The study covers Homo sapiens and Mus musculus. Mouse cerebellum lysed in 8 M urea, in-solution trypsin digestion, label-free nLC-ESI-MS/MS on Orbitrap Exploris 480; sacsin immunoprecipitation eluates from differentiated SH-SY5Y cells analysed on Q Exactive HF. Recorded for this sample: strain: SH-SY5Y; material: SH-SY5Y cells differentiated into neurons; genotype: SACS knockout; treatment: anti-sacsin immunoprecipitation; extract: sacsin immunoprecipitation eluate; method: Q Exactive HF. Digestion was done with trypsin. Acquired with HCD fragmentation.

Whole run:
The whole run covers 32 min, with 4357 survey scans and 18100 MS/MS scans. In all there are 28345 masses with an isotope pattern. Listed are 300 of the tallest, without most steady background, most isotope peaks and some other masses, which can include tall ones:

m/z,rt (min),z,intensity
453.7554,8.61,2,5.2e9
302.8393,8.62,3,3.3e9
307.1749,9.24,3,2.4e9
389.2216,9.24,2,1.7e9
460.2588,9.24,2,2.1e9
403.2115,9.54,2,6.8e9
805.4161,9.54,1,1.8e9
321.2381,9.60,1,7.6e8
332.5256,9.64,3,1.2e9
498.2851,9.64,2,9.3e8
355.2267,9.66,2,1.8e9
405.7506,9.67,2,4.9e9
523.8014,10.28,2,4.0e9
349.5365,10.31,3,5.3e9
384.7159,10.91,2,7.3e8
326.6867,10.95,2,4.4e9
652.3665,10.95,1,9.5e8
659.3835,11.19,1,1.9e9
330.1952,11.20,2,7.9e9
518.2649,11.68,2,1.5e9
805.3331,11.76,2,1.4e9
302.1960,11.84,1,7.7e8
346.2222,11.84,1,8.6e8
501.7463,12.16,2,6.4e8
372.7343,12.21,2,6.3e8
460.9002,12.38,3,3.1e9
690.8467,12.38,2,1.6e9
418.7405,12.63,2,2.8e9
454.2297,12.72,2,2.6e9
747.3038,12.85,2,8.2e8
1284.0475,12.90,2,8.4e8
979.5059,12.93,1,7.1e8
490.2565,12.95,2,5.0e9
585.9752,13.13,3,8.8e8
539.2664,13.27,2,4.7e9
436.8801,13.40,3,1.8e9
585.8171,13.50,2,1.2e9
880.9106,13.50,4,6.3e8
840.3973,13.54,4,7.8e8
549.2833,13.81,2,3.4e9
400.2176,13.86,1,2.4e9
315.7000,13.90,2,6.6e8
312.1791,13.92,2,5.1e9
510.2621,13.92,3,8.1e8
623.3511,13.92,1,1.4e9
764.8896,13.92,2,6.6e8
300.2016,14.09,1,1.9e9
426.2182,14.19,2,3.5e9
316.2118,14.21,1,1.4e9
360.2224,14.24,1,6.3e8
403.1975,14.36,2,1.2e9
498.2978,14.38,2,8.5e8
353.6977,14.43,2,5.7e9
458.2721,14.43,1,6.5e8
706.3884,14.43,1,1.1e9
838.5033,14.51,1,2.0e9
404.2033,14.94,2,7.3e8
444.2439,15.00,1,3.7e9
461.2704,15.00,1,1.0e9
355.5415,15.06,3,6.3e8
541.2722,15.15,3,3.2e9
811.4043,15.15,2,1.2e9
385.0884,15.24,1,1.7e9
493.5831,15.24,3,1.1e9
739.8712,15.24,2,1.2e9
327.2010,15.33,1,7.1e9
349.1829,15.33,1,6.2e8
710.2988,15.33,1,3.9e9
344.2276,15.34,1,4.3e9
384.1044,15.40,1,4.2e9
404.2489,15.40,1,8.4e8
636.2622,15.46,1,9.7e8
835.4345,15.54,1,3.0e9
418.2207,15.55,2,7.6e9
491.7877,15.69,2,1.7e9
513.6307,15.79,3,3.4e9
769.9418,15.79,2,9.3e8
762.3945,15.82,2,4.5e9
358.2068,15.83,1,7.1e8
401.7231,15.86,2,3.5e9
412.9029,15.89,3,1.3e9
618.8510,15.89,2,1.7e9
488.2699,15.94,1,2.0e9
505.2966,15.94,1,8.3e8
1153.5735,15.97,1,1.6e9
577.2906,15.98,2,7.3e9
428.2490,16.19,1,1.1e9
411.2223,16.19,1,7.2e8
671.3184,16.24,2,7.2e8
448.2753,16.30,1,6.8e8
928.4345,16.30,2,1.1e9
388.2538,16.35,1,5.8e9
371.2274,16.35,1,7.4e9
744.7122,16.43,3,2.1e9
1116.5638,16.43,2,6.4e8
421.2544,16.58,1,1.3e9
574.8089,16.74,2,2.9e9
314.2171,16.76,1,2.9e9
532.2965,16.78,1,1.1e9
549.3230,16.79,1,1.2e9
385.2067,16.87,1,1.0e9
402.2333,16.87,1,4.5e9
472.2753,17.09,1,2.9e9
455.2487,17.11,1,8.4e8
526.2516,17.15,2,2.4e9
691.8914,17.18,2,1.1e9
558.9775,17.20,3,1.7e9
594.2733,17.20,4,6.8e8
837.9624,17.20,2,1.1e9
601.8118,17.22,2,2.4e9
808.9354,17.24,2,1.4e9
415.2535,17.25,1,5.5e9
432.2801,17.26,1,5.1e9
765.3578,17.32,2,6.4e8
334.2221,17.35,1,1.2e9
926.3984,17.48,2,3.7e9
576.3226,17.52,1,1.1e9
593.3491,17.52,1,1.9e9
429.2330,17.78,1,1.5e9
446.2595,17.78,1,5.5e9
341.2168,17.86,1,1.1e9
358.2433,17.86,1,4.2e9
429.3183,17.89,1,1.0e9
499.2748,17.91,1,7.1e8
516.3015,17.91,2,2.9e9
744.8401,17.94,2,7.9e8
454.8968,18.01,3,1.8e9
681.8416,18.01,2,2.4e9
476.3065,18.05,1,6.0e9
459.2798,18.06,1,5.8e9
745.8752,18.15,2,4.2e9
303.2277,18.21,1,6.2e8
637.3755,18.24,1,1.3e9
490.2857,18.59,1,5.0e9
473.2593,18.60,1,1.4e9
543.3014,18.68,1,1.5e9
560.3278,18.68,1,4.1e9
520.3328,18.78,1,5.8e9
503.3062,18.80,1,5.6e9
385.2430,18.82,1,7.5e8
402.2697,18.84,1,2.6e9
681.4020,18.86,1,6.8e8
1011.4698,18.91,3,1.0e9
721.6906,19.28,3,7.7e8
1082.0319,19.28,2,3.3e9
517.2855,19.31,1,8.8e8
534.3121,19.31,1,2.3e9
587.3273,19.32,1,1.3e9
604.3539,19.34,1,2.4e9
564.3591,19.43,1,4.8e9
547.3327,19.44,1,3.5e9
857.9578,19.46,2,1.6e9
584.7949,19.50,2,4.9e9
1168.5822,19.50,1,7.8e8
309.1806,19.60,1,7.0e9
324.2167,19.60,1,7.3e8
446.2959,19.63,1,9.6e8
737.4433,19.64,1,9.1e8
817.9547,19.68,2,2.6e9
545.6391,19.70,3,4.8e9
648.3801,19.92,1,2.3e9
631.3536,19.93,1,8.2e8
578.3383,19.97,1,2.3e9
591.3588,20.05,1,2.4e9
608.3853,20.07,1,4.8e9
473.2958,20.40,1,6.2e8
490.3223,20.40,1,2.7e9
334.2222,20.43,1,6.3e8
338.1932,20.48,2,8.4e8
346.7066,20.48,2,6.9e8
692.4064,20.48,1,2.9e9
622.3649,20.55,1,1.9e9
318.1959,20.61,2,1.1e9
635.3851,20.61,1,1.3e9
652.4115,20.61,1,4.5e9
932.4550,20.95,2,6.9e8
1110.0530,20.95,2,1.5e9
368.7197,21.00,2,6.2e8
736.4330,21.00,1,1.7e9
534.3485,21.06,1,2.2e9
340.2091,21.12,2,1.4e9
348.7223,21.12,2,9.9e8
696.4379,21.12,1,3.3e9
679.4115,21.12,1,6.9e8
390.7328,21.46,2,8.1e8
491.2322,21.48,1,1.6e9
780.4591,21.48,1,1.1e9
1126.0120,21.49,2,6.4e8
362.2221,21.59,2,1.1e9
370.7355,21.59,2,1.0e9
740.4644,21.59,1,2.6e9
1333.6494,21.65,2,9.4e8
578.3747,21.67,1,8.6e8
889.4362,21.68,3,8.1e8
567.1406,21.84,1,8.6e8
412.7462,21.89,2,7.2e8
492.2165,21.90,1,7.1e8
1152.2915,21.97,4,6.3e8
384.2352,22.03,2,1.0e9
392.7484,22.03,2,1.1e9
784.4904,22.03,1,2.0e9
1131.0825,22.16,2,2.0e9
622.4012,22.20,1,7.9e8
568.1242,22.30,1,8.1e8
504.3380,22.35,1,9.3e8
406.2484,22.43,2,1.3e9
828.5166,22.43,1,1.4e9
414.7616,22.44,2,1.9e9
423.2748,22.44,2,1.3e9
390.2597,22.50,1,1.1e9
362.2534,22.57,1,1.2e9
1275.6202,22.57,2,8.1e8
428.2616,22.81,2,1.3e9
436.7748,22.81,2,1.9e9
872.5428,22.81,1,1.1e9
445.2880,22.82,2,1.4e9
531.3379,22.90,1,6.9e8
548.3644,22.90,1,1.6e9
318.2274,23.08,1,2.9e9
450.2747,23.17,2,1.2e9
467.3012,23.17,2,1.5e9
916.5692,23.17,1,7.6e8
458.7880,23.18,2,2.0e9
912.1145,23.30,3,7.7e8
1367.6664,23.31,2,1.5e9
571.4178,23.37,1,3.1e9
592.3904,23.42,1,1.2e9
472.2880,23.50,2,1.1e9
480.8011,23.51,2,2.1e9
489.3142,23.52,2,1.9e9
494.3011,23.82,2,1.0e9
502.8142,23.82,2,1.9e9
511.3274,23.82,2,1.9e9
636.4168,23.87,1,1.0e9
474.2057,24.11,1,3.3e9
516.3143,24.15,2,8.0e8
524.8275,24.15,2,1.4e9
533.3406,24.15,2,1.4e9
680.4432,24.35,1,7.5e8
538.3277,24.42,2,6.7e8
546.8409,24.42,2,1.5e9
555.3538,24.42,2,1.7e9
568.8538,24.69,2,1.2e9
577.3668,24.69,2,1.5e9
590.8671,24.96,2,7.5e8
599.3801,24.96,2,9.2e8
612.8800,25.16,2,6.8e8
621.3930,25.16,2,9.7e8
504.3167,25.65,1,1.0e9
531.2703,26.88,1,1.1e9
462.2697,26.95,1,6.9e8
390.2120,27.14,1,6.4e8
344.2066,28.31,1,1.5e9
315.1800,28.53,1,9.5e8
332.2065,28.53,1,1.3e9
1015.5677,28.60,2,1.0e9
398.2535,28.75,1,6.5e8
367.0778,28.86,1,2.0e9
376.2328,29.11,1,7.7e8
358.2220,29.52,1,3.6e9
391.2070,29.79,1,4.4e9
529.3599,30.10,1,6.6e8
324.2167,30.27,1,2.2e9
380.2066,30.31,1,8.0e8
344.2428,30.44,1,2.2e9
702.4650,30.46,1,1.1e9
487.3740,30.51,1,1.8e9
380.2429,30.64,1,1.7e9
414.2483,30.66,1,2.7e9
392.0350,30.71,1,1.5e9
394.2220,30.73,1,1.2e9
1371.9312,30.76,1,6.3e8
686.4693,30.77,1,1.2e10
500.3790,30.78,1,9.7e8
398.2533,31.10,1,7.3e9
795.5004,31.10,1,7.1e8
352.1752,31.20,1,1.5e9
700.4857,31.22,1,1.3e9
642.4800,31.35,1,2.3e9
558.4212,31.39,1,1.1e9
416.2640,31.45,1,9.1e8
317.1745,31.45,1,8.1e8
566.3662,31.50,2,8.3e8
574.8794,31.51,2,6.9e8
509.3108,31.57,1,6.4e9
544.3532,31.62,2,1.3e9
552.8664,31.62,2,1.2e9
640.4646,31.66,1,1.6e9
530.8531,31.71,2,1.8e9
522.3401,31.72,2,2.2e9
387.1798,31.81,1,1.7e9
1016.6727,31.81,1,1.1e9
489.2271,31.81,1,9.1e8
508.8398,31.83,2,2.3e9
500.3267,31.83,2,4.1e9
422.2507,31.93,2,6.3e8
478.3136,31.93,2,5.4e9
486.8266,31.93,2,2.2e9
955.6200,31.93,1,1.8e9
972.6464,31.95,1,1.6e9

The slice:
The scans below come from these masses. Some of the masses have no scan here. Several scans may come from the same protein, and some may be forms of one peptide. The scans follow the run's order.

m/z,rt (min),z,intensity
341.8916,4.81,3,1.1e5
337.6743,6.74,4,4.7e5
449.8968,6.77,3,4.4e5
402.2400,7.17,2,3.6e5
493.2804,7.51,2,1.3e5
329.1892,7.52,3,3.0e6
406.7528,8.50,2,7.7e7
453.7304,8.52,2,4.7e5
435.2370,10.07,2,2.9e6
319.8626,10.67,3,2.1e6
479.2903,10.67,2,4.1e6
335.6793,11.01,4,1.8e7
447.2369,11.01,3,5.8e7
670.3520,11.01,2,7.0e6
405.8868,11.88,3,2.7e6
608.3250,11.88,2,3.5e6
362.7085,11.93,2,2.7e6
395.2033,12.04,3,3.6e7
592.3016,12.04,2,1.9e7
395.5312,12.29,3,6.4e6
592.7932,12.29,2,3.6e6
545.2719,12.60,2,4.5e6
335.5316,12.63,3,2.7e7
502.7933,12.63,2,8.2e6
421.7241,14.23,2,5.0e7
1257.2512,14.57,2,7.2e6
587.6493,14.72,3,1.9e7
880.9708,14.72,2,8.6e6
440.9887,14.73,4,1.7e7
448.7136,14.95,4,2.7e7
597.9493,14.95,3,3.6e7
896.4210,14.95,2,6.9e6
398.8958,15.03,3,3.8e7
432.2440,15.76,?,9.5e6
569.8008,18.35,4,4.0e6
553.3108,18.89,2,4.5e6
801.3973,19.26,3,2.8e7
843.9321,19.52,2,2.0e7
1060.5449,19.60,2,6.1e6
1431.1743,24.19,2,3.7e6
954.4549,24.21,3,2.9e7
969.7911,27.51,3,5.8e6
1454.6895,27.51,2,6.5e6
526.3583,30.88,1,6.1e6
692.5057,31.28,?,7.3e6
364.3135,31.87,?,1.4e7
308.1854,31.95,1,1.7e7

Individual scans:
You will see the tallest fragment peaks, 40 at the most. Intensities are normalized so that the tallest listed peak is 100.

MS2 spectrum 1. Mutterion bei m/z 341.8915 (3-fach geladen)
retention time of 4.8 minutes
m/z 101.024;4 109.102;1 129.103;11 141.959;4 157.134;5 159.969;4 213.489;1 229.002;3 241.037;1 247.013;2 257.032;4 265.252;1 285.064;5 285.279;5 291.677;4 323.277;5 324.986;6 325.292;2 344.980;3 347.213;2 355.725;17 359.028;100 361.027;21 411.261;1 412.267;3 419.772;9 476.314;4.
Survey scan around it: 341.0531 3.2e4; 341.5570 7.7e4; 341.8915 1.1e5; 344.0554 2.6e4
Peak assignments: 129.10: y1-H2O, 157.13: a2, 347.21: y6-NH3^2, 355.73: y6^2, 411.26: y7-NH3^2, 419.77: y7^2, 476.31: y8^2
First choice: ALKPRPGRK selected as M+1 (highly likely)
Protein: Growth/differentiation factor 10 (GDF10, P55107)

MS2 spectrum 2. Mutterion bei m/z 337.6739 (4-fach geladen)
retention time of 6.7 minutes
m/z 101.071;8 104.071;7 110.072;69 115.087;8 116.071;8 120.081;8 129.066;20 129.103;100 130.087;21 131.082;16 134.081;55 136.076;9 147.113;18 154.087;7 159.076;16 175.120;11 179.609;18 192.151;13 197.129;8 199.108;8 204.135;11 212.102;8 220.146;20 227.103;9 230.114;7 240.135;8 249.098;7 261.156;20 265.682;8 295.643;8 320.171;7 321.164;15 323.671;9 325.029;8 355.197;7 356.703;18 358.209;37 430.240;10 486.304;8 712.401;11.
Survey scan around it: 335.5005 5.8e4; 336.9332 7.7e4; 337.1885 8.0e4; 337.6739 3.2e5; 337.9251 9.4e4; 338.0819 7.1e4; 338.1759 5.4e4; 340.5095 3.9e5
Peak assignments: 101.07: a1, 110.07: immonium H, 129.10: y1-H2O, 130.09: y1-NH3, 131.08: y3^2, 147.11: y1, 179.61: y4^2, 204.14: y2, 212.10: int PGG, 261.16: y3, 355.20: int PEK, 356.70: y7^2, 358.21: y4, 486.30: y5, 712.40: y7
First choice: QQNQHPEKPGGK (almost certain)
Protein: Pericentriolar material 1 protein (PCM1, Q15154)

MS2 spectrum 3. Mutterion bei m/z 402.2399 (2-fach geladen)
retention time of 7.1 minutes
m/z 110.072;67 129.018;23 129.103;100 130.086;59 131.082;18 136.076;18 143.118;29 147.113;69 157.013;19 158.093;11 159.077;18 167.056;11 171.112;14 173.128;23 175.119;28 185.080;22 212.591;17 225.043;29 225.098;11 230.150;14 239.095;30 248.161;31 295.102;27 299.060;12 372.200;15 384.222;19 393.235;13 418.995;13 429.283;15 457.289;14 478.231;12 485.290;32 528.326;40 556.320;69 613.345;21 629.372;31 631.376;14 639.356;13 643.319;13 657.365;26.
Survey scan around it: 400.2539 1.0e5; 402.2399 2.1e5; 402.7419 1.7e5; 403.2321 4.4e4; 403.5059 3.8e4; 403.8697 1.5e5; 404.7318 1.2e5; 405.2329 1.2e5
Peak assignments: 129.10: y1-H2O, 130.09: y1-NH3, 147.11: y1, 230.15: y2-H2O, 248.16: y2, 372.20: b3, 393.24: p-H2O^2, 457.29: a4, 485.29: b4, 528.33: a5, 556.32: b5, 629.37: a6, 639.36: b6-H2O, 657.37: b6
First choice: RQSLATK (highly likely)
Protein: Unconventional myosin-Ic (MYO1C, O00159)

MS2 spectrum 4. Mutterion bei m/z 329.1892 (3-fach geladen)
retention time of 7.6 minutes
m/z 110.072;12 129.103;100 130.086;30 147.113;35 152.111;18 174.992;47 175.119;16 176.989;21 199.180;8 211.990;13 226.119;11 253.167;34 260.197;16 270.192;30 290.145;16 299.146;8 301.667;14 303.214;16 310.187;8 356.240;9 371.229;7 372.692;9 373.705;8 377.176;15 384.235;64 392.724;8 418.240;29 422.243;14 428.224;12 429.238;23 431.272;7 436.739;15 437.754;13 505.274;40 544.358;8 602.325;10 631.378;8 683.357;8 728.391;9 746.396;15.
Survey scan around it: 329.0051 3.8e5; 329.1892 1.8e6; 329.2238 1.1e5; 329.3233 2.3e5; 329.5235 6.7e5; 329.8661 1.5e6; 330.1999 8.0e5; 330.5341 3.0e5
Peak assignments: 129.10: y1-H2O, 130.09: y1-NH3, 147.11: y1, 152.11: y2^2, 253.17: b2-NH3, 270.19: b2, 301.67: y5^2, 303.21: y2, 356.24: a3, 384.24: b3, 418.24: y3, 428.22: y7-NH3^2, 436.74: y7^2, 505.27: y4, 602.33: y5
First choice: LRNPSDRK (almost certain)
Protein: Vesicle-associated membrane protein-associated protein A (VAPA, Q9P0L0)

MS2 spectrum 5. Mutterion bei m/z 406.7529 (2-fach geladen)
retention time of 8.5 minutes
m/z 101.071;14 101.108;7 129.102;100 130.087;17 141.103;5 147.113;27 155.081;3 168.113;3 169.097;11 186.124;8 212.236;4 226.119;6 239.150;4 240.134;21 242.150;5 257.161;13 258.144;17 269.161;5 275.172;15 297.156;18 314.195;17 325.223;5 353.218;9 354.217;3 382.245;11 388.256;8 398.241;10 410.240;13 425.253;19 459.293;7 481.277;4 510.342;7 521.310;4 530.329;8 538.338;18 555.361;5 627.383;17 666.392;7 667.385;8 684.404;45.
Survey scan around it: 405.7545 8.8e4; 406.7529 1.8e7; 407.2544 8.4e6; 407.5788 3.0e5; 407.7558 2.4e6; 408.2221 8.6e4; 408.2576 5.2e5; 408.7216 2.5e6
Peak assignments: 101.07: immonium Q, 101.11: a1, 129.10: y1-H2O, 130.09: y1-NH3, 147.11: y1, 155.08: int GP, 168.11: b2-H2O, 169.10: b2-NH3, 186.12: b2, 226.12: int GPA, 240.13: int PAA, 242.15: int IQ, 257.16: y2-H2O, 258.14: y2-NH3, 275.17: y2, 297.16: int GPAA, 314.20: y6^2, 353.22: int PAAI, 354.22: b4, 388.26: y3, 398.24: p-NH3^2, 425.25: b5, 459.29: y4, 481.28: int PAAIQ, 510.34: a6, 521.31: b6-NH3, 530.33: y5, 538.34: b6, 627.38: y6, 666.39: b7, 667.39: y7-NH3, 684.40: y7
First choice: KGPAAIQK (almost certain)
Protein: Keratin, type I cytoskeletal 9 (KRT9, P35527) (or a close relative), a common contaminant

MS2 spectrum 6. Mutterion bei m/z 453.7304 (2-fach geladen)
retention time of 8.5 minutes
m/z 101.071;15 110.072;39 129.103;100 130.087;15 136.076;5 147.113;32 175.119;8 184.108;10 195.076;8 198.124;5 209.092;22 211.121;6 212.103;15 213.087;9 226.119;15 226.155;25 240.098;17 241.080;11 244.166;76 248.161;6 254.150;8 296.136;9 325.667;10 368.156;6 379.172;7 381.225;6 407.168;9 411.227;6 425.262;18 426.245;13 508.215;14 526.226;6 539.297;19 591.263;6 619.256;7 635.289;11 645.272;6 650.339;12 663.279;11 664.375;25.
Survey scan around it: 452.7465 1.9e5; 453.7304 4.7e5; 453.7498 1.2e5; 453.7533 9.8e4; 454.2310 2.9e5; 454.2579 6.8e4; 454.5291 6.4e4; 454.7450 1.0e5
Peak assignments: 129.10: y1-H2O, 130.09: y1-NH3, 147.11: y1
First choice: KLM[+15.9949]PNC[+57.0215]K (about even)

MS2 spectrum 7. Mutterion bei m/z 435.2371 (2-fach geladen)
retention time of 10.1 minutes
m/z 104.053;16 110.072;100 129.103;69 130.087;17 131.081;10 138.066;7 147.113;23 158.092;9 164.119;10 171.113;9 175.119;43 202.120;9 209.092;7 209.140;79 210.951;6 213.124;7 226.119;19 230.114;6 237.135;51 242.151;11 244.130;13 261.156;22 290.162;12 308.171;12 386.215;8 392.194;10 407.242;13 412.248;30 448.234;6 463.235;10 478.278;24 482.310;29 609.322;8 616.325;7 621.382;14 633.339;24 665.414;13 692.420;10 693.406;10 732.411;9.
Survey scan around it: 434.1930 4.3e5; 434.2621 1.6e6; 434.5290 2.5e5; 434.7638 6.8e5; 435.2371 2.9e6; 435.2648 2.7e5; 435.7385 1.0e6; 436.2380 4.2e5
Peak assignments: 104.05: immonium M, 110.07: immonium H, 129.10: y1-H2O, 130.09: y1-NH3, 147.11: y1, 171.11: int VA, 209.14: a2, 237.14: b2, 242.15: int AVA, 244.13: y2-NH3, 261.16: y2, 290.16: b3-H2O, 308.17: b3, 392.19: y3, 407.24: b4, 463.24: y4, 478.28: b5, 609.32: b6, 633.34: y6, 732.41: y7
First choice: HVAVAMNK (almost certain)
Protein: Beta-1,4-galactosyltransferase 3 (B4GALT3, O60512)

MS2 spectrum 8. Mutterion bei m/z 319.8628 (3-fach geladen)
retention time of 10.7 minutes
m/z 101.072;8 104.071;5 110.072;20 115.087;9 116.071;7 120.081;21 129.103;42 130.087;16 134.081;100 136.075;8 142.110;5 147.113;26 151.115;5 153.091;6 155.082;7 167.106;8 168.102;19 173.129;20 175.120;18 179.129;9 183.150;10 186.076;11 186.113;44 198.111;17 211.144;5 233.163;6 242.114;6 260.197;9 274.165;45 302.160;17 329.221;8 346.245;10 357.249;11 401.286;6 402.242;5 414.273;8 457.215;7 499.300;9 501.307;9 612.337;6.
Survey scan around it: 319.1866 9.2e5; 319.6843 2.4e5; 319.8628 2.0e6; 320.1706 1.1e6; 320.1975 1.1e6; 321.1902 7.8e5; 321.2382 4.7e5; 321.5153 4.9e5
Peak assignments: 101.07: immonium Q, 129.10: y1-H2O, 130.09: y1-NH3, 147.11: y1, 179.13: y3^2, 260.20: y2, 329.22: b3, 357.25: y3, 414.27: y4, 501.31: y5, 612.34: y6-NH3
First choice: KSIQSGPLK (almost certain)
Protein: MICOS complex subunit MIC60 (IMMT, Q16891)

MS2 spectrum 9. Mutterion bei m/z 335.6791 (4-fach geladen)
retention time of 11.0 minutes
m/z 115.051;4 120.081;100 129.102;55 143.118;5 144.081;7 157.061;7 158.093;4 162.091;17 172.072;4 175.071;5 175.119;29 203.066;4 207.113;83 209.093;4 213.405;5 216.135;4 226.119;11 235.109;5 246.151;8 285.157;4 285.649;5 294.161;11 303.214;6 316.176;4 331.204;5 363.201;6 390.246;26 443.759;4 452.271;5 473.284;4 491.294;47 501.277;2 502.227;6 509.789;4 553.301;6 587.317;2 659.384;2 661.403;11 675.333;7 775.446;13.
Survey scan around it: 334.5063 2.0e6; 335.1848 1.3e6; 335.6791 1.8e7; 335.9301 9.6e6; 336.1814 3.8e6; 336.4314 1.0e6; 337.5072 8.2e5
Peak assignments: 120.08: immonium F, 158.09: y1-NH3, 172.07: int NG, 175.07: int SD-CO, 175.12: y1, 203.07: int SD, 207.11: a2, 216.14: int SK, 235.11: b2, 246.15: y4^2, 285.16: int NGL, 303.21: y2, 331.20: y6^2, 390.25: y3, 443.76: y8-NH3^2, 452.27: y8^2, 473.28: y4-H2O, 491.29: y4, 501.28: y9-NH3^2, 509.79: y9^2, 553.30: y10^2, 661.40: y6, 775.45: y7
First choice: SFSDKNGLTSKR (almost certain)
Protein: Galanin peptides (GAL, P22466)

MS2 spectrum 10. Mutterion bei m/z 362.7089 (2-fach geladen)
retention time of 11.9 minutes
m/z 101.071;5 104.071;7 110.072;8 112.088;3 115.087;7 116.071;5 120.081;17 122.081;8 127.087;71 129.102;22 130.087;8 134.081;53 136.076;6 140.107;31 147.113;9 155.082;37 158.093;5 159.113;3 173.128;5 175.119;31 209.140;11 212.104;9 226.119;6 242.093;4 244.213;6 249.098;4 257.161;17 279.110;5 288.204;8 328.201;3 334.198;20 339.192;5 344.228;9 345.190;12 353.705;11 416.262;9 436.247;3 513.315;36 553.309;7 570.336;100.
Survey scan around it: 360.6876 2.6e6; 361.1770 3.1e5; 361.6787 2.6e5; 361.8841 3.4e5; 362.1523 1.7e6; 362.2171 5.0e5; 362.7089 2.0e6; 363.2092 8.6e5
Peak assignments: 101.07: immonium Q, 112.09: immonium R-NH3, 127.09: a2, 155.08: b2, 158.09: y1-NH3, 175.12: y1, 212.10: b3, 226.12: int PQ, 257.16: y4^2, 288.20: y2, 334.20: y6^2, 353.71: p-H2O^2, 416.26: y3, 513.32: y4, 553.31: y5-NH3, 570.34: y5
First choice: GPGPQLR (almost certain)
Protein: Chromogranin-A (CHGA, P10645)

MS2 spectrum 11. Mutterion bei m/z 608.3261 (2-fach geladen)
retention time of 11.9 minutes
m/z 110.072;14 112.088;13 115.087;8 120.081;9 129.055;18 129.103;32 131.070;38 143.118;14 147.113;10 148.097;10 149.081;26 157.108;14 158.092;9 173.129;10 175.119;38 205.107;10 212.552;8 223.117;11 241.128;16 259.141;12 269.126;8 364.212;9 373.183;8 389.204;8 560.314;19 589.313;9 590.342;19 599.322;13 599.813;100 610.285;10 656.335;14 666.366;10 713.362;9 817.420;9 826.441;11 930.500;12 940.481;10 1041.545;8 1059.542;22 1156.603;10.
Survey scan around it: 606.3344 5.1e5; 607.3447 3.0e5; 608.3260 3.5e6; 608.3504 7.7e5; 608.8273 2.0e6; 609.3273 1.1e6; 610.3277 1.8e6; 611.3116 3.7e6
Peak assignments: 112.09: immonium R-NH3, 157.11: y1-H2O, 158.09: y1-NH3, 175.12: y1, 259.14: y2-NH3, 269.13: b2-NH3, 373.18: y3-NH3, 560.31: y5, 599.32: p-H2O^2, 599.81: p-NH3^2, 656.34: b5, 713.36: b6, 817.42: y7, 826.44: b7, 930.50: y8, 940.48: b8, 1059.54: y9
First choice: REIQEGLNTR (almost certain)
Protein: V-type proton ATPase 116 kDa subunit a 2 (ATP6V0A2, Q9Y487)

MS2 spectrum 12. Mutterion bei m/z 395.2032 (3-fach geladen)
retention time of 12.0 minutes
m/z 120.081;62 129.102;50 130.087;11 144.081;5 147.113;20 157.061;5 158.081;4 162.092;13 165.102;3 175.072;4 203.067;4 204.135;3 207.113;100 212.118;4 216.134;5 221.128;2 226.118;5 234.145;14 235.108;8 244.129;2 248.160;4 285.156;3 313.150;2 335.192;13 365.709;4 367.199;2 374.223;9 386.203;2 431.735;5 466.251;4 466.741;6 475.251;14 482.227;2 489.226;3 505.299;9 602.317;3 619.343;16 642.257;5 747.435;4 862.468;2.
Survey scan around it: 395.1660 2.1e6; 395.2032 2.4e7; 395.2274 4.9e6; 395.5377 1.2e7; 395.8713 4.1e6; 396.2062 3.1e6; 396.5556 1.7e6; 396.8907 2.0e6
Against scan 9, this peptide measures about 156.10 Da lighter. Recurring here: that scan's b2. Moved by the same mass: scan 9's y2 to 147.11 (y1 here), y3 to 234.15 (y2 here), y4 to 335.19 (y3 here), y6 to 505.30 (y5 here), y7 to 619.34 (y6 here).
Peak assignments: 120.08: immonium F, 129.10: y1-H2O, 130.09: y1-NH3, 147.11: y1, 175.07: int SD-CO, 203.07: int SD, 207.11: a2, 216.13: y2-H2O, 234.15: y2, 235.11: b2, 244.13: int DK, 285.16: int NGL, 335.19: y3, 365.71: y7-NH3^2, 374.22: y7^2, 386.20: int NGLT, 431.74: y8^2, 466.25: y9-H2O^2, 466.74: y9-NH3^2, 475.25: y9^2, 505.30: y5, 602.32: y6-NH3, 619.34: y6, 747.44: y7, 862.47: y8
First choice: SFSDKNGLTSK (almost certain)
Protein: Galanin peptides (GAL, P22466)

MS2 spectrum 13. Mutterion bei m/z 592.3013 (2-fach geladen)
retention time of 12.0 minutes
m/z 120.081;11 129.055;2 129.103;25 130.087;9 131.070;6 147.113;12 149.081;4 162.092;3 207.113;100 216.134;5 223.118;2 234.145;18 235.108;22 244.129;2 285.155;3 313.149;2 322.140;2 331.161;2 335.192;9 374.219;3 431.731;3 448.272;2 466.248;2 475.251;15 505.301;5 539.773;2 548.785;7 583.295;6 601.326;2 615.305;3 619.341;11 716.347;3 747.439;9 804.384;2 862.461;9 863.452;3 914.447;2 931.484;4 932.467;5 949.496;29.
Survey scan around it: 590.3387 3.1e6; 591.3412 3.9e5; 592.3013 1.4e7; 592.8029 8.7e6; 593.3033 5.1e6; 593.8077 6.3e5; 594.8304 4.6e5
Same neutral mass as scan 12, at another charge and at about the same time. Recurring here: scan 12's y3, y5, y6, y7, y7^2, y8, y8^2 and y9^2.
Peak assignments: 120.08: immonium F, 129.10: y1-H2O, 130.09: y1-NH3, 147.11: y1, 207.11: a2, 216.13: y2-H2O, 234.15: y2, 235.11: b2, 244.13: int DK, 285.16: int NGL, 313.15: int SDK-H2O, 322.14: b3, 331.16: int SDK, 335.19: y3, 374.22: y7^2, 431.73: y8^2, 448.27: y4, 466.25: y9-H2O^2, 475.25: y9^2, 505.30: y5, 548.79: y10^2, 583.30: p-H2O^2, 601.33: y6-H2O, 619.34: y6, 747.44: y7, 862.46: y8, 931.48: y9-H2O, 932.47: y9-NH3, 949.50: y9
First choice: SFSDKNGLTSK (almost certain)
Protein: Galanin peptides (GAL, P22466)

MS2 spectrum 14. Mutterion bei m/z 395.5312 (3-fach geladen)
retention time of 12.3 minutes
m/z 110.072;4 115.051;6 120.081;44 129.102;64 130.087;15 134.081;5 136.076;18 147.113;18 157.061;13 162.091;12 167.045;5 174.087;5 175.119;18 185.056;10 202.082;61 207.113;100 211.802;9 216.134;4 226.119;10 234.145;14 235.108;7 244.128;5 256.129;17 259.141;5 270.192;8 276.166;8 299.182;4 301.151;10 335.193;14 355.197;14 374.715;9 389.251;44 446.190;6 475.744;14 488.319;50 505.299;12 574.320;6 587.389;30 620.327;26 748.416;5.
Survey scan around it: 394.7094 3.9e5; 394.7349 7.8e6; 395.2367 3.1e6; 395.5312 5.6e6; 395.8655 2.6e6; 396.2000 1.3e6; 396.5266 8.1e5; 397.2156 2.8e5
Compared with scan 13, this peptide measures about 0.98 Da heavier. The peaks in common include scan 13's b2, y1, y2, y3 and y5. Moved by the same mass, divided by the ion's charge: that scan's y6 to 620.33, y7 to 748.42, y7^2 to 374.72, y9^2 to 475.74.
Peak assignments: 120.08: immonium F, 129.10: y1-H2O, 130.09: y1-NH3, 147.11: y1, 207.11: a2, 216.13: y2-H2O, 234.15: y2, 235.11: b2, 301.15: int KN[+0.9840]G, 335.19: y3, 374.72: y7^2, 446.19: int SDKN[+0.9840], 475.74: y9^2, 505.30: y5, 620.33: y6, 748.42: y7
First choice: SFSDKN[+0.9840]GLTSK (almost certain)
Protein: Galanin peptides (GAL, P22466)

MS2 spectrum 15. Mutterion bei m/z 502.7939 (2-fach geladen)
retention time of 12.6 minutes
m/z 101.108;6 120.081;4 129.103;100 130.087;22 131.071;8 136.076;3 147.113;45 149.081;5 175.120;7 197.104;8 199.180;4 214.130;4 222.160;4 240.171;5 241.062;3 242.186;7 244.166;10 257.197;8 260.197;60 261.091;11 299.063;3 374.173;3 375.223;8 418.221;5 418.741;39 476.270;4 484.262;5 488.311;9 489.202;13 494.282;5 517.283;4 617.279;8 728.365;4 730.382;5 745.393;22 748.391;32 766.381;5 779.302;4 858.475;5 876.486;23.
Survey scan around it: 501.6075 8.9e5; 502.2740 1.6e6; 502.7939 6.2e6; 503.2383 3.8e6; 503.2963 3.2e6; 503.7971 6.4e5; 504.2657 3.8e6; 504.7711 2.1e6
Peak assignments: 101.11: a1, 129.10: y1-H2O, 130.09: y1-NH3, 147.11: y1, 240.17: b2-NH3, 242.19: y2-H2O, 257.20: b2, 260.20: y2, 261.09: int ME, 374.17: int MEI, 375.22: y3, 488.31: y4, 489.20: int MEID, 494.28: p-NH3^2, 517.28: b4, 728.37: b6-NH3, 730.38: y6-H2O, 745.39: b6, 748.39: y6, 858.48: b7, 876.49: y7
First choice: KKMEIDLK (almost certain)
Protein: Myosin-10 (MYH10, P35580)

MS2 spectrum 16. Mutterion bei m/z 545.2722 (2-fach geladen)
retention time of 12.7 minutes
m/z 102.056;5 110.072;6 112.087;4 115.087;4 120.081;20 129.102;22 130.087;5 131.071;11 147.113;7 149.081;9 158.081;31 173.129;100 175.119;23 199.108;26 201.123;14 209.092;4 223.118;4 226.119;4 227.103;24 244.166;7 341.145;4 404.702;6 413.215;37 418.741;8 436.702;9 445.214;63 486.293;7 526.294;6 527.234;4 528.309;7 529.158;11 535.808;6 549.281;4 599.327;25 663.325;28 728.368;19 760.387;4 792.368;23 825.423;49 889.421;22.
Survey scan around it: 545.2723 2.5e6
Peak assignments: 102.06: immonium E, 112.09: immonium R-NH3, 173.13: a2, 175.12: y1, 199.11: int PE-CO, 201.12: b2, 209.09: int PE-H2O, 227.10: int PE, 341.15: int PEN, 413.22: y7-CH4SO^2, 436.70: y7-NH3^2, 445.21: y7^2, 549.28: y4, 599.33: y5-CH4SO, 663.33: y5, 728.37: y6-CH4SO, 792.37: y6, 825.42: y7-CH4SO, 889.42: y7
First choice: SIPENNIM[+15.9949]R (almost certain)
Protein: Galanin peptides (GAL, P22466)

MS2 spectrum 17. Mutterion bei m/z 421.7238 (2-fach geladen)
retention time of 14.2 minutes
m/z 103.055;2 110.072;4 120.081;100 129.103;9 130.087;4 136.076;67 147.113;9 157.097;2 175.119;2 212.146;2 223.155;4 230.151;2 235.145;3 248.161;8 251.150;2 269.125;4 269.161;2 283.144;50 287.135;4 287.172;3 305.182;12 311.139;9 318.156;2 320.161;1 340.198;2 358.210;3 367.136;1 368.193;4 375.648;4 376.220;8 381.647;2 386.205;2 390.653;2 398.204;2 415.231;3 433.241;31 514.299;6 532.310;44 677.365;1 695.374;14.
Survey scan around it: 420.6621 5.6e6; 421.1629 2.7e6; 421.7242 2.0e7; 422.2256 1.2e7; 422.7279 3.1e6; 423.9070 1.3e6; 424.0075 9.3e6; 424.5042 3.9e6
Peak assignments: 120.08: immonium F, 129.10: y1-H2O, 130.09: y1-NH3, 136.08: immonium Y, 147.11: y1, 157.10: int VG, 230.15: y2-H2O, 248.16: y2, 283.14: a2, 287.14: int GAGT, 287.17: y3-H2O, 305.18: y3, 311.14: b2, 320.16: int YVG, 358.21: y4-H2O, 376.22: y4, 415.23: y5-H2O, 433.24: y5, 514.30: y6-H2O, 532.31: y6, 677.37: y7-H2O, 695.37: y7
First choice: FYVGAGTK (almost certain)
Protein: V-type proton ATPase 116 kDa subunit a 2 (ATP6V0A2, Q9Y487)

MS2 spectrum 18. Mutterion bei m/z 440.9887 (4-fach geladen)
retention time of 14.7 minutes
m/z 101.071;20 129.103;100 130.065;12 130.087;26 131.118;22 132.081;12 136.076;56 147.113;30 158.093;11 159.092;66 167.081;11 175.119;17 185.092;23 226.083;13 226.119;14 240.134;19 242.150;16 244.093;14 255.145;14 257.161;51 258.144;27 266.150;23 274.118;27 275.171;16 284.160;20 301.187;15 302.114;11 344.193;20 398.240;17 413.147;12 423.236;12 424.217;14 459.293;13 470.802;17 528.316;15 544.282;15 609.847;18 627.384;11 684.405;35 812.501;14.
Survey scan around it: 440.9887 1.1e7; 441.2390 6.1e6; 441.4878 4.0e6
Relative to scan 5, this peptide measures about 948.43 Da heavier. Recurring here: scan 5's y1, y2, y4, y6 and y7.
Peak assignments: 101.07: immonium Q, 129.10: y1-H2O, 130.09: y1-NH3, 136.08: immonium Y, 147.11: y1, 159.09: immonium W, 226.12: int GPA, 240.13: int PAA, 242.15: b2, 244.09: int QD, 257.16: y2-H2O, 258.14: y2-NH3, 274.12: int DW-CO, 275.17: y2, 302.11: int DW, 398.24: y8-NH3^2, 459.29: y4, 470.80: y9^2, 528.32: y10^2, 609.85: y11^2, 627.38: y6, 684.41: y7, 812.50: y8
First choice: IQDWYDKKGPAAIQK (almost certain)
Protein: Keratin, type I cytoskeletal 9 (KRT9, P35527) (or a close relative), a common contaminant

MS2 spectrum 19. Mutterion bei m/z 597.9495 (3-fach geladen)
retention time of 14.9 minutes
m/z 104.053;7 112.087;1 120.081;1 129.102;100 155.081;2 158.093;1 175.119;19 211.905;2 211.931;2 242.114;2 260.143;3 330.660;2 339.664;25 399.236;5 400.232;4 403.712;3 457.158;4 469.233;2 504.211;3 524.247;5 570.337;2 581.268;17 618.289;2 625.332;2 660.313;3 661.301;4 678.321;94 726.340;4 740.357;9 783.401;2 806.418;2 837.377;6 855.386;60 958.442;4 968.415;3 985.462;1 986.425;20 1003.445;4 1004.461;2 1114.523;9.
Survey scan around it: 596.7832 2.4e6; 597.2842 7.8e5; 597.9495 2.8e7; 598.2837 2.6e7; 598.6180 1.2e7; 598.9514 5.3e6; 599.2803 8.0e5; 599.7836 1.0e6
Peak assignments: 104.05: immonium M, 112.09: immonium R-NH3, 120.08: immonium F, 155.08: int PG, 158.09: y1-NH3, 175.12: y1, 242.11: int PGS, 260.14: int MK, 330.66: y6-H2O^2, 339.66: y6^2, 399.24: b3, 403.71: y7^2, 457.16: int PEDD, 469.23: y8^2, 504.21: int PGSFD, 524.25: y4, 581.27: y5, 625.33: b5, 660.31: y6-H2O, 661.30: y6-NH3, 678.32: y6, 740.36: b6, 806.42: y7, 837.38: b7-H2O, 855.39: b7, 968.42: b8-H2O, 986.43: b8, 1114.52: b9
First choice: ELRPEDDMKPGSFDR (almost certain)
Protein: Galanin peptides (GAL, P22466)

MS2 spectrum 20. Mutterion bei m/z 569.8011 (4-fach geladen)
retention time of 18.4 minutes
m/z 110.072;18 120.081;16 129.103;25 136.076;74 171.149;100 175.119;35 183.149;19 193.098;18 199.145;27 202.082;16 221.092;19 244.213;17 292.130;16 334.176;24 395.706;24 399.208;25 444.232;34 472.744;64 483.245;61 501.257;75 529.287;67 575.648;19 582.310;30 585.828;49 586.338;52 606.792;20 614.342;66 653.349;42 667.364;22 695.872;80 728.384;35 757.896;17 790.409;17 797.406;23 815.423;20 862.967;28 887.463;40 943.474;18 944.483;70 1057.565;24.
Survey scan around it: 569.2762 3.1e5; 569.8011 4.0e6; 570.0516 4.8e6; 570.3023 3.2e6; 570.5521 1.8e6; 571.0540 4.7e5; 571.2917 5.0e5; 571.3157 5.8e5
Peak assignments: 110.07: immonium H, 136.08: immonium Y, 175.12: y1, 193.10: int GY-CO, 202.08: int NS, 221.09: int GY, 292.13: int AGY, 334.18: int GYL, 395.71: y7^2, 399.21: b7-H2O^2, 444.23: y8^2, 472.74: y9^2, 483.25: y4, 501.26: b4, 529.29: y10^2, 582.31: y5, 585.83: y11^2, 614.34: b5, 653.35: y6, 667.36: y12^2, 695.87: y13^2, 728.38: b6, 790.41: y7, 797.41: b7-H2O, 815.42: b7, 887.46: y8, 943.47: b9, 944.48: y9, 1057.57: y10
First choice: RGWTLNSAGYLLGPHAVGNHR (almost certain)
Protein: Galanin peptides (GAL, P22466)

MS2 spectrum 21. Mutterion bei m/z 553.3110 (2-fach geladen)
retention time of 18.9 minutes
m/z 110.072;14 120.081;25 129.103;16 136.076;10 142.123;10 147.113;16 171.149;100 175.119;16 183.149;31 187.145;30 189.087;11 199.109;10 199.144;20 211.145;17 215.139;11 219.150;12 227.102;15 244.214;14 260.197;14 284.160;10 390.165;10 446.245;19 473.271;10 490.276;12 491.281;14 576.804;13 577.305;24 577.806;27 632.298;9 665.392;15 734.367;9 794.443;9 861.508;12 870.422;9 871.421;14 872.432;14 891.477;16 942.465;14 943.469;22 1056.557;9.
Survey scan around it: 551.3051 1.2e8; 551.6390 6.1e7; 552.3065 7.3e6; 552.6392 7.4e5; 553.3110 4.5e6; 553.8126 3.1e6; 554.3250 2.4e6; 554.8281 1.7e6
Peak assignments: 129.10: y1-H2O, 136.08: immonium Y, 147.11: y1, 187.15: a2, 215.14: b2, 260.20: y2, 390.17: int PEY, 446.25: y7^2, 632.30: int PEYLE, 665.39: y5, 891.48: y7
First choice: LTPEYLELK (highly likely)
Protein: Erlin-1 (ERLIN1, O75477)

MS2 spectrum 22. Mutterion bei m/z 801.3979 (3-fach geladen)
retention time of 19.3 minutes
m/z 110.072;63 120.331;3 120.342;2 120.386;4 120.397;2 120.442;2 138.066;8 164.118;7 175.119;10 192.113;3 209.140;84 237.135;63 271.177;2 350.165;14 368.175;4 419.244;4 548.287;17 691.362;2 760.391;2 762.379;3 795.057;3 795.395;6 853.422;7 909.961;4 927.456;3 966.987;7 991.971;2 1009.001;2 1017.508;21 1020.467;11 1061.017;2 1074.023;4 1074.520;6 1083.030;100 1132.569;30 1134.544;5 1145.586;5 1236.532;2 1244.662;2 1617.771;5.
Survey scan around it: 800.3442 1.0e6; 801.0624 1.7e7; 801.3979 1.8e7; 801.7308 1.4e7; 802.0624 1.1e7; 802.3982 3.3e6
Peak assignments: no assignments
First choice: not identified

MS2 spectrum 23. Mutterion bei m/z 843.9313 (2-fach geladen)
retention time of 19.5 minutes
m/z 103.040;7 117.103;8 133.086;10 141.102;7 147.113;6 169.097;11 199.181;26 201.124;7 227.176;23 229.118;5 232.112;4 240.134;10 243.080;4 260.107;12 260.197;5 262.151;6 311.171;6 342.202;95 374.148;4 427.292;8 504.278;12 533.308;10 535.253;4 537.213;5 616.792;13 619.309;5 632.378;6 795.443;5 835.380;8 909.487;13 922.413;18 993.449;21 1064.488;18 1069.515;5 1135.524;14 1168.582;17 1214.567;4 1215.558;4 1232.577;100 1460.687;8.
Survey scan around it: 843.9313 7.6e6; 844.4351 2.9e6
Peak assignments: 141.10: int PA-CO, 169.10: int PA, 199.18: a2, 201.12: int LD-CO, 227.18: b2, 229.12: int LD, 240.13: int PAA, 262.15: y2, 311.17: int PAAA, 342.20: b3, 504.28: y4, 616.79: y12^2, 619.31: y5, 835.38: y7, 922.41: y8, 993.45: y9, 1064.49: y10, 1135.52: y11, 1214.57: y12-H2O, 1215.56: y12-NH3, 1232.58: y12, 1460.69: y14
First choice: LLDLPAAASSEDIERS (almost certain)
Protein: Galanin peptides (GAL, P22466)

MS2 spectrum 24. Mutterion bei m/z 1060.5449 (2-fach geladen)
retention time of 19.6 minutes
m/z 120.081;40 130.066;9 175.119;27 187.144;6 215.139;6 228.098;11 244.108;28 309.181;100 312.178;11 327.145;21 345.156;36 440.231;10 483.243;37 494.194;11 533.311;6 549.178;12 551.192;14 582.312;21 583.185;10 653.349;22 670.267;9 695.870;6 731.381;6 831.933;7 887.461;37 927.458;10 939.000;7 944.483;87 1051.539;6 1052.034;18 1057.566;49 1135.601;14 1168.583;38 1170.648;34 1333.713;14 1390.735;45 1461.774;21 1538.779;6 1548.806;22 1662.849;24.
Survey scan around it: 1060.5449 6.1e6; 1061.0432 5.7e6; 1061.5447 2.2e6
Compared with scan 20, this peptide measures about 156.10 Da lighter. Recurring here: that scan's y1, y4, y5, y6, y8, y9, y10 and y13^2. Shifted by that mass: scan 20's b4 to 345.16 (b3 here).
Peak assignments: 175.12: y1, 187.14: int TL-CO, 215.14: int TL, 244.11: b2, 312.18: y2, 327.15: b3-H2O, 345.16: b3, 440.23: b4-H2O, 483.24: y4, 582.31: y5, 653.35: y6, 695.87: y13^2, 831.93: y16^2, 887.46: y8, 927.46: y9-NH3, 939.00: y18^2, 944.48: y9, 1051.54: p-H2O^2, 1052.03: p-NH3^2, 1057.57: y10, 1170.65: y11, 1333.71: y12, 1390.74: y13, 1461.77: y14, 1538.78: b15, 1548.81: y15, 1662.85: y16
First choice: GWTLNSAGYLLGPHAVGNHR (almost certain)
Protein: Galanin peptides (GAL, P22466)

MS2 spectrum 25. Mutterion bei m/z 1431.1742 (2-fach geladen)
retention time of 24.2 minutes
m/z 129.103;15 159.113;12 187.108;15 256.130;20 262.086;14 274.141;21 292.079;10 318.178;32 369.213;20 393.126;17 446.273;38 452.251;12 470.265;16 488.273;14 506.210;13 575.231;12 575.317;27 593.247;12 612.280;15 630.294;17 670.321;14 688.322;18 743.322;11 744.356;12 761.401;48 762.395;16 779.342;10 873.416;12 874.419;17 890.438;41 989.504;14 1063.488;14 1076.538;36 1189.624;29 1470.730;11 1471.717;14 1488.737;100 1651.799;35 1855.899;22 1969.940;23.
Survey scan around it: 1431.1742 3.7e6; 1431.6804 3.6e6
Peak assignments: 129.10: y1-H2O, 159.11: a2, 187.11: b2, 256.13: b3-H2O, 262.09: int TC[+57.0215], 274.14: b3, 292.08: int C[+57.0215]M, 318.18: y3, 369.21: b4-H2O, 393.13: int TC[+57.0215]M, 446.27: y4, 470.27: b5-H2O, 488.27: b5, 506.21: int LTC[+57.0215]M, 575.32: y5, 630.29: b6-H2O, 761.40: y6, 779.34: b7, 873.42: y7-NH3, 874.42: b8-H2O, 890.44: y7, 989.50: y8, 1063.49: b10, 1076.54: y9, 1189.62: y10, 1470.73: y13-H2O, 1471.72: y13-NH3, 1488.74: y13, 1651.80: y14, 1855.90: y16, 1969.94: y17
First choice: SVSLTC[+57.0215]MINGFYPSDISVEWEKNGK (almost certain)

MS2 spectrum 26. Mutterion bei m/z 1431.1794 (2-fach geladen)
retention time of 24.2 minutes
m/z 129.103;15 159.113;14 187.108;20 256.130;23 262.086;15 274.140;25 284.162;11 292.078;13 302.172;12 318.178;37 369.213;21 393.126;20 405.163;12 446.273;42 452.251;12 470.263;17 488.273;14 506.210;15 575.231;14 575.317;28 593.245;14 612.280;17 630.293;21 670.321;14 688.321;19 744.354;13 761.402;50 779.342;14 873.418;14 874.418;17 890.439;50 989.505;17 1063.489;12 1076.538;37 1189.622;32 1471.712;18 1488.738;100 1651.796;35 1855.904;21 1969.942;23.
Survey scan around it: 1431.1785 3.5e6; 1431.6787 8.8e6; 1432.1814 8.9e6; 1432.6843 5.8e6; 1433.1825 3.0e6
The same precursor as scan 25 and at about the same time. The peaks in common include that scan's y7, y8, y9, y10, y13, y14, y16 and y17.
Peak assignments: 129.10: y1-H2O, 159.11: a2, 187.11: b2, 256.13: b3-H2O, 262.09: int TC[+57.0215], 274.14: b3, 284.16: int SLT-H2O, 292.08: int C[+57.0215]M, 302.17: int SLT, 318.18: y3, 369.21: b4-H2O, 393.13: int TC[+57.0215]M, 405.16: int C[+57.0215]MI, 446.27: y4, 470.26: b5-H2O, 488.27: b5, 506.21: int LTC[+57.0215]M, 575.32: y5, 630.29: b6-H2O, 761.40: y6, 779.34: b7, 873.42: y7-NH3, 874.42: b8-H2O, 890.44: y7, 989.51: y8, 1063.49: b10, 1076.54: y9, 1189.62: y10, 1471.71: y13-NH3, 1488.74: y13, 1651.80: y14, 1855.90: y16, 1969.94: y17
First choice: SVSLTC[+57.0215]MINGFYPSDISVEWEKNGK (almost certain)

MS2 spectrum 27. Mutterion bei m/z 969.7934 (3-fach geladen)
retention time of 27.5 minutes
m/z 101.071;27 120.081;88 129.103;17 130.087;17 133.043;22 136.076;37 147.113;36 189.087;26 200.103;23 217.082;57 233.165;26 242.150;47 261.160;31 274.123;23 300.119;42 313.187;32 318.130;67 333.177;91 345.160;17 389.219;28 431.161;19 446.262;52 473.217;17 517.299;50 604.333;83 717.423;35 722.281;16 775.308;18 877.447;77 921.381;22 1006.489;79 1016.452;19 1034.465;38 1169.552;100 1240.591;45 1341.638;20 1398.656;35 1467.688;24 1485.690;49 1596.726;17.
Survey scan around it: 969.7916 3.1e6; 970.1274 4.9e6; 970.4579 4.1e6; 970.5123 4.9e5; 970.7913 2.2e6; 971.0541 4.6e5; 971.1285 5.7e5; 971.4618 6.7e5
Peak assignments: 101.07: immonium Q, 120.08: immonium F, 129.10: y1-H2O, 130.09: y1-NH3, 133.04: immonium C(cam), 136.08: immonium Y, 147.11: y1, 189.09: a2, 200.10: int AQ, 217.08: b2, 233.17: int LF-CO, 242.15: int QL, 261.16: int LF, 274.12: int C[+57.0215]L, 300.12: b3-H2O, 313.19: int LAQ, 318.13: b3, 333.18: y3, 345.16: int C[+57.0215]LA, 389.22: int QLF, 431.16: b4-H2O, 446.26: y4, 473.22: int C[+57.0215]LAQ, 517.30: y5, 604.33: y6, 722.28: b6, 775.31: b7-H2O, 877.45: y8, 921.38: b8, 1006.49: y9, 1016.45: b9-H2O, 1034.47: b9, 1169.55: y10, 1240.59: y11, 1341.64: y12, 1398.66: y13, 1467.69: y14-H2O, 1485.69: y14, 1596.73: y15-NH3
First choice: SETMC[+57.0215]LAQLFLQSGTAYEC[+57.0215]LSALGEK (almost certain)
Protein: V-type proton ATPase 116 kDa subunit a 2 (ATP6V0A2, Q9Y487)

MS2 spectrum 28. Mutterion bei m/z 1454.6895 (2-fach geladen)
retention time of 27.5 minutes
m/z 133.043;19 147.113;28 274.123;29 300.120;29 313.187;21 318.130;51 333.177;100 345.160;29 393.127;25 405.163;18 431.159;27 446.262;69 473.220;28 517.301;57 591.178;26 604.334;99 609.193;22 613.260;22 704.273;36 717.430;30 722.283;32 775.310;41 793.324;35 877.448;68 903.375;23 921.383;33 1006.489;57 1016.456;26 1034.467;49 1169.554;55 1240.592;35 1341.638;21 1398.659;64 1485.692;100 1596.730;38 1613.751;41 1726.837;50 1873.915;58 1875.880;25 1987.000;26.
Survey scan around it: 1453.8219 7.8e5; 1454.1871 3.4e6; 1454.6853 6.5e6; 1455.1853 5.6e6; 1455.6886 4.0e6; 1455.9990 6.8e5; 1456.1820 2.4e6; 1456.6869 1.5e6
Peak assignments: 133.04: immonium C(cam), 147.11: y1, 274.12: int C[+57.0215]L, 300.12: b3-H2O, 313.19: int LAQ, 318.13: b3, 333.18: y3, 345.16: int C[+57.0215]LA, 393.13: int TMC[+57.0215], 405.16: int MC[+57.0215]L, 431.16: b4-H2O, 446.26: y4, 473.22: int C[+57.0215]LAQ, 517.30: y5, 604.33: y6, 704.27: b6-H2O, 722.28: b6, 775.31: b7-H2O, 793.32: b7, 877.45: y8, 903.38: b8-H2O, 921.38: b8, 1006.49: y9, 1016.46: b9-H2O, 1034.47: b9, 1169.55: y10, 1240.59: y11, 1341.64: y12, 1398.66: y13, 1485.69: y14, 1596.73: y15-NH3, 1613.75: y15, 1726.84: y16, 1873.92: y17, 1987.00: y18
First choice: SETMC[+57.0215]LAQLFLQSGTAYEC[+57.0215]LSALGEK selected as M+1 (almost certain)
Protein: V-type proton ATPase 116 kDa subunit a 2 (ATP6V0A2, Q9Y487)

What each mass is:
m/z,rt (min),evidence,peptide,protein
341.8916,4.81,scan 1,ALKPRPGRK selected as M+1,GDF10
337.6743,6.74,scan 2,QQNQHPEKPGGK,PCM1
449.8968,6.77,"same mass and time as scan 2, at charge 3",QQNQHPEKPGGK,PCM1
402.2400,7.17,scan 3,RQSLATK,MYO1C
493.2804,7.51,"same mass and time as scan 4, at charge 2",LRNPSDRK,VAPA
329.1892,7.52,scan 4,LRNPSDRK,VAPA
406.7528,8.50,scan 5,KGPAAIQK,"KRT9 (or a close relative), a contaminant"
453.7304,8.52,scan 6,KLM[+15.9949]PNC[+57.0215]K (only a guess),-
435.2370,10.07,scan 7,HVAVAMNK,B4GALT3
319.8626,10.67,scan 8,KSIQSGPLK,IMMT
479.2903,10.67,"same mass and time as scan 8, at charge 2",KSIQSGPLK,IMMT
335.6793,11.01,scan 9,SFSDKNGLTSKR,GAL
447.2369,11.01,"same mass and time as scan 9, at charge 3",SFSDKNGLTSKR,GAL
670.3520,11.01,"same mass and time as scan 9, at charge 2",SFSDKNGLTSKR,GAL
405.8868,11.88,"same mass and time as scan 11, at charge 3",REIQEGLNTR,ATP6V0A2
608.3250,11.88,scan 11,REIQEGLNTR,ATP6V0A2
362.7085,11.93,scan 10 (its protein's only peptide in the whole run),GPGPQLR,CHGA (rests on one peptide)
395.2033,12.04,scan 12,SFSDKNGLTSK,GAL
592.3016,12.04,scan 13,SFSDKNGLTSK,GAL
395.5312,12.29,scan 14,SFSDKN[+0.9840]GLTSK,GAL
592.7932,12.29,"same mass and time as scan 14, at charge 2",SFSDKN[+0.9840]GLTSK,GAL
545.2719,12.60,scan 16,SIPENNIM[+15.9949]R,GAL
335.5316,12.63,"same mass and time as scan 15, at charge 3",KKMEIDLK,MYH10
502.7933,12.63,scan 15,KKMEIDLK,MYH10
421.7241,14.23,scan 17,FYVGAGTK,ATP6V0A2
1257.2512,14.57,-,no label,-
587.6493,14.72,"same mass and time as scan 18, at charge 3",IQDWYDKKGPAAIQK,"KRT9 (or a close relative), a contaminant"
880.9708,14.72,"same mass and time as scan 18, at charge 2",IQDWYDKKGPAAIQK,"KRT9 (or a close relative), a contaminant"
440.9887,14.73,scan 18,IQDWYDKKGPAAIQK,"KRT9 (or a close relative), a contaminant"
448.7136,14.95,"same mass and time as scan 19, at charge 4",ELRPEDDMKPGSFDR,GAL
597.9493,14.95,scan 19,ELRPEDDMKPGSFDR,GAL
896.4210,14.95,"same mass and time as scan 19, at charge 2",ELRPEDDMKPGSFDR,GAL
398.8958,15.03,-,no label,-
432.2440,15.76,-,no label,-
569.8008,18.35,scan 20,RGWTLNSAGYLLGPHAVGNHR,GAL
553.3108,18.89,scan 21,LTPEYLELK,ERLIN1
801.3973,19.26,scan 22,no label,-
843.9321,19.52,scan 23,LLDLPAAASSEDIERS,GAL
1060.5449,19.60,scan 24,GWTLNSAGYLLGPHAVGNHR,GAL
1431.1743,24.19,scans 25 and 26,SVSLTC[+57.0215]MINGFYPSDISVEWEKNGK,-
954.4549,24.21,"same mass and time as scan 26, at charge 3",SVSLTC[+57.0215]MINGFYPSDISVEWEKNGK,-
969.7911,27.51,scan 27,SETMC[+57.0215]LAQLFLQSGTAYEC[+57.0215]LSALGEK,ATP6V0A2
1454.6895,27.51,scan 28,SETMC[+57.0215]LAQLFLQSGTAYEC[+57.0215]LSALGEK selected as M+1,ATP6V0A2
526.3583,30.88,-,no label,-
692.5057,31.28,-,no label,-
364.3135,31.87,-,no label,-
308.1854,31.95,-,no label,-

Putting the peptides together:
- Scans 5 and 18: 2 peptides of Keratin, type I cytoskeletal 9 (KRT9, P35527), a common contaminant. These scans cover residues 185-199 of its 623 residues.
- Scans 9, 12, 13, 14, 16, 19, 20, 23 and 24: 7 peptides of Galanin peptides (GAL, P22466). These scans cover residues 32-88 and 108-123 of its 123 residues.
- Scans 11, 17, 27 and 28: 3 peptides of V-type proton ATPase 116 kDa subunit a 2 (ATP6V0A2, Q9Y487). These scans cover residues 7-32, 260-269 and 829-836 of its 856 residues.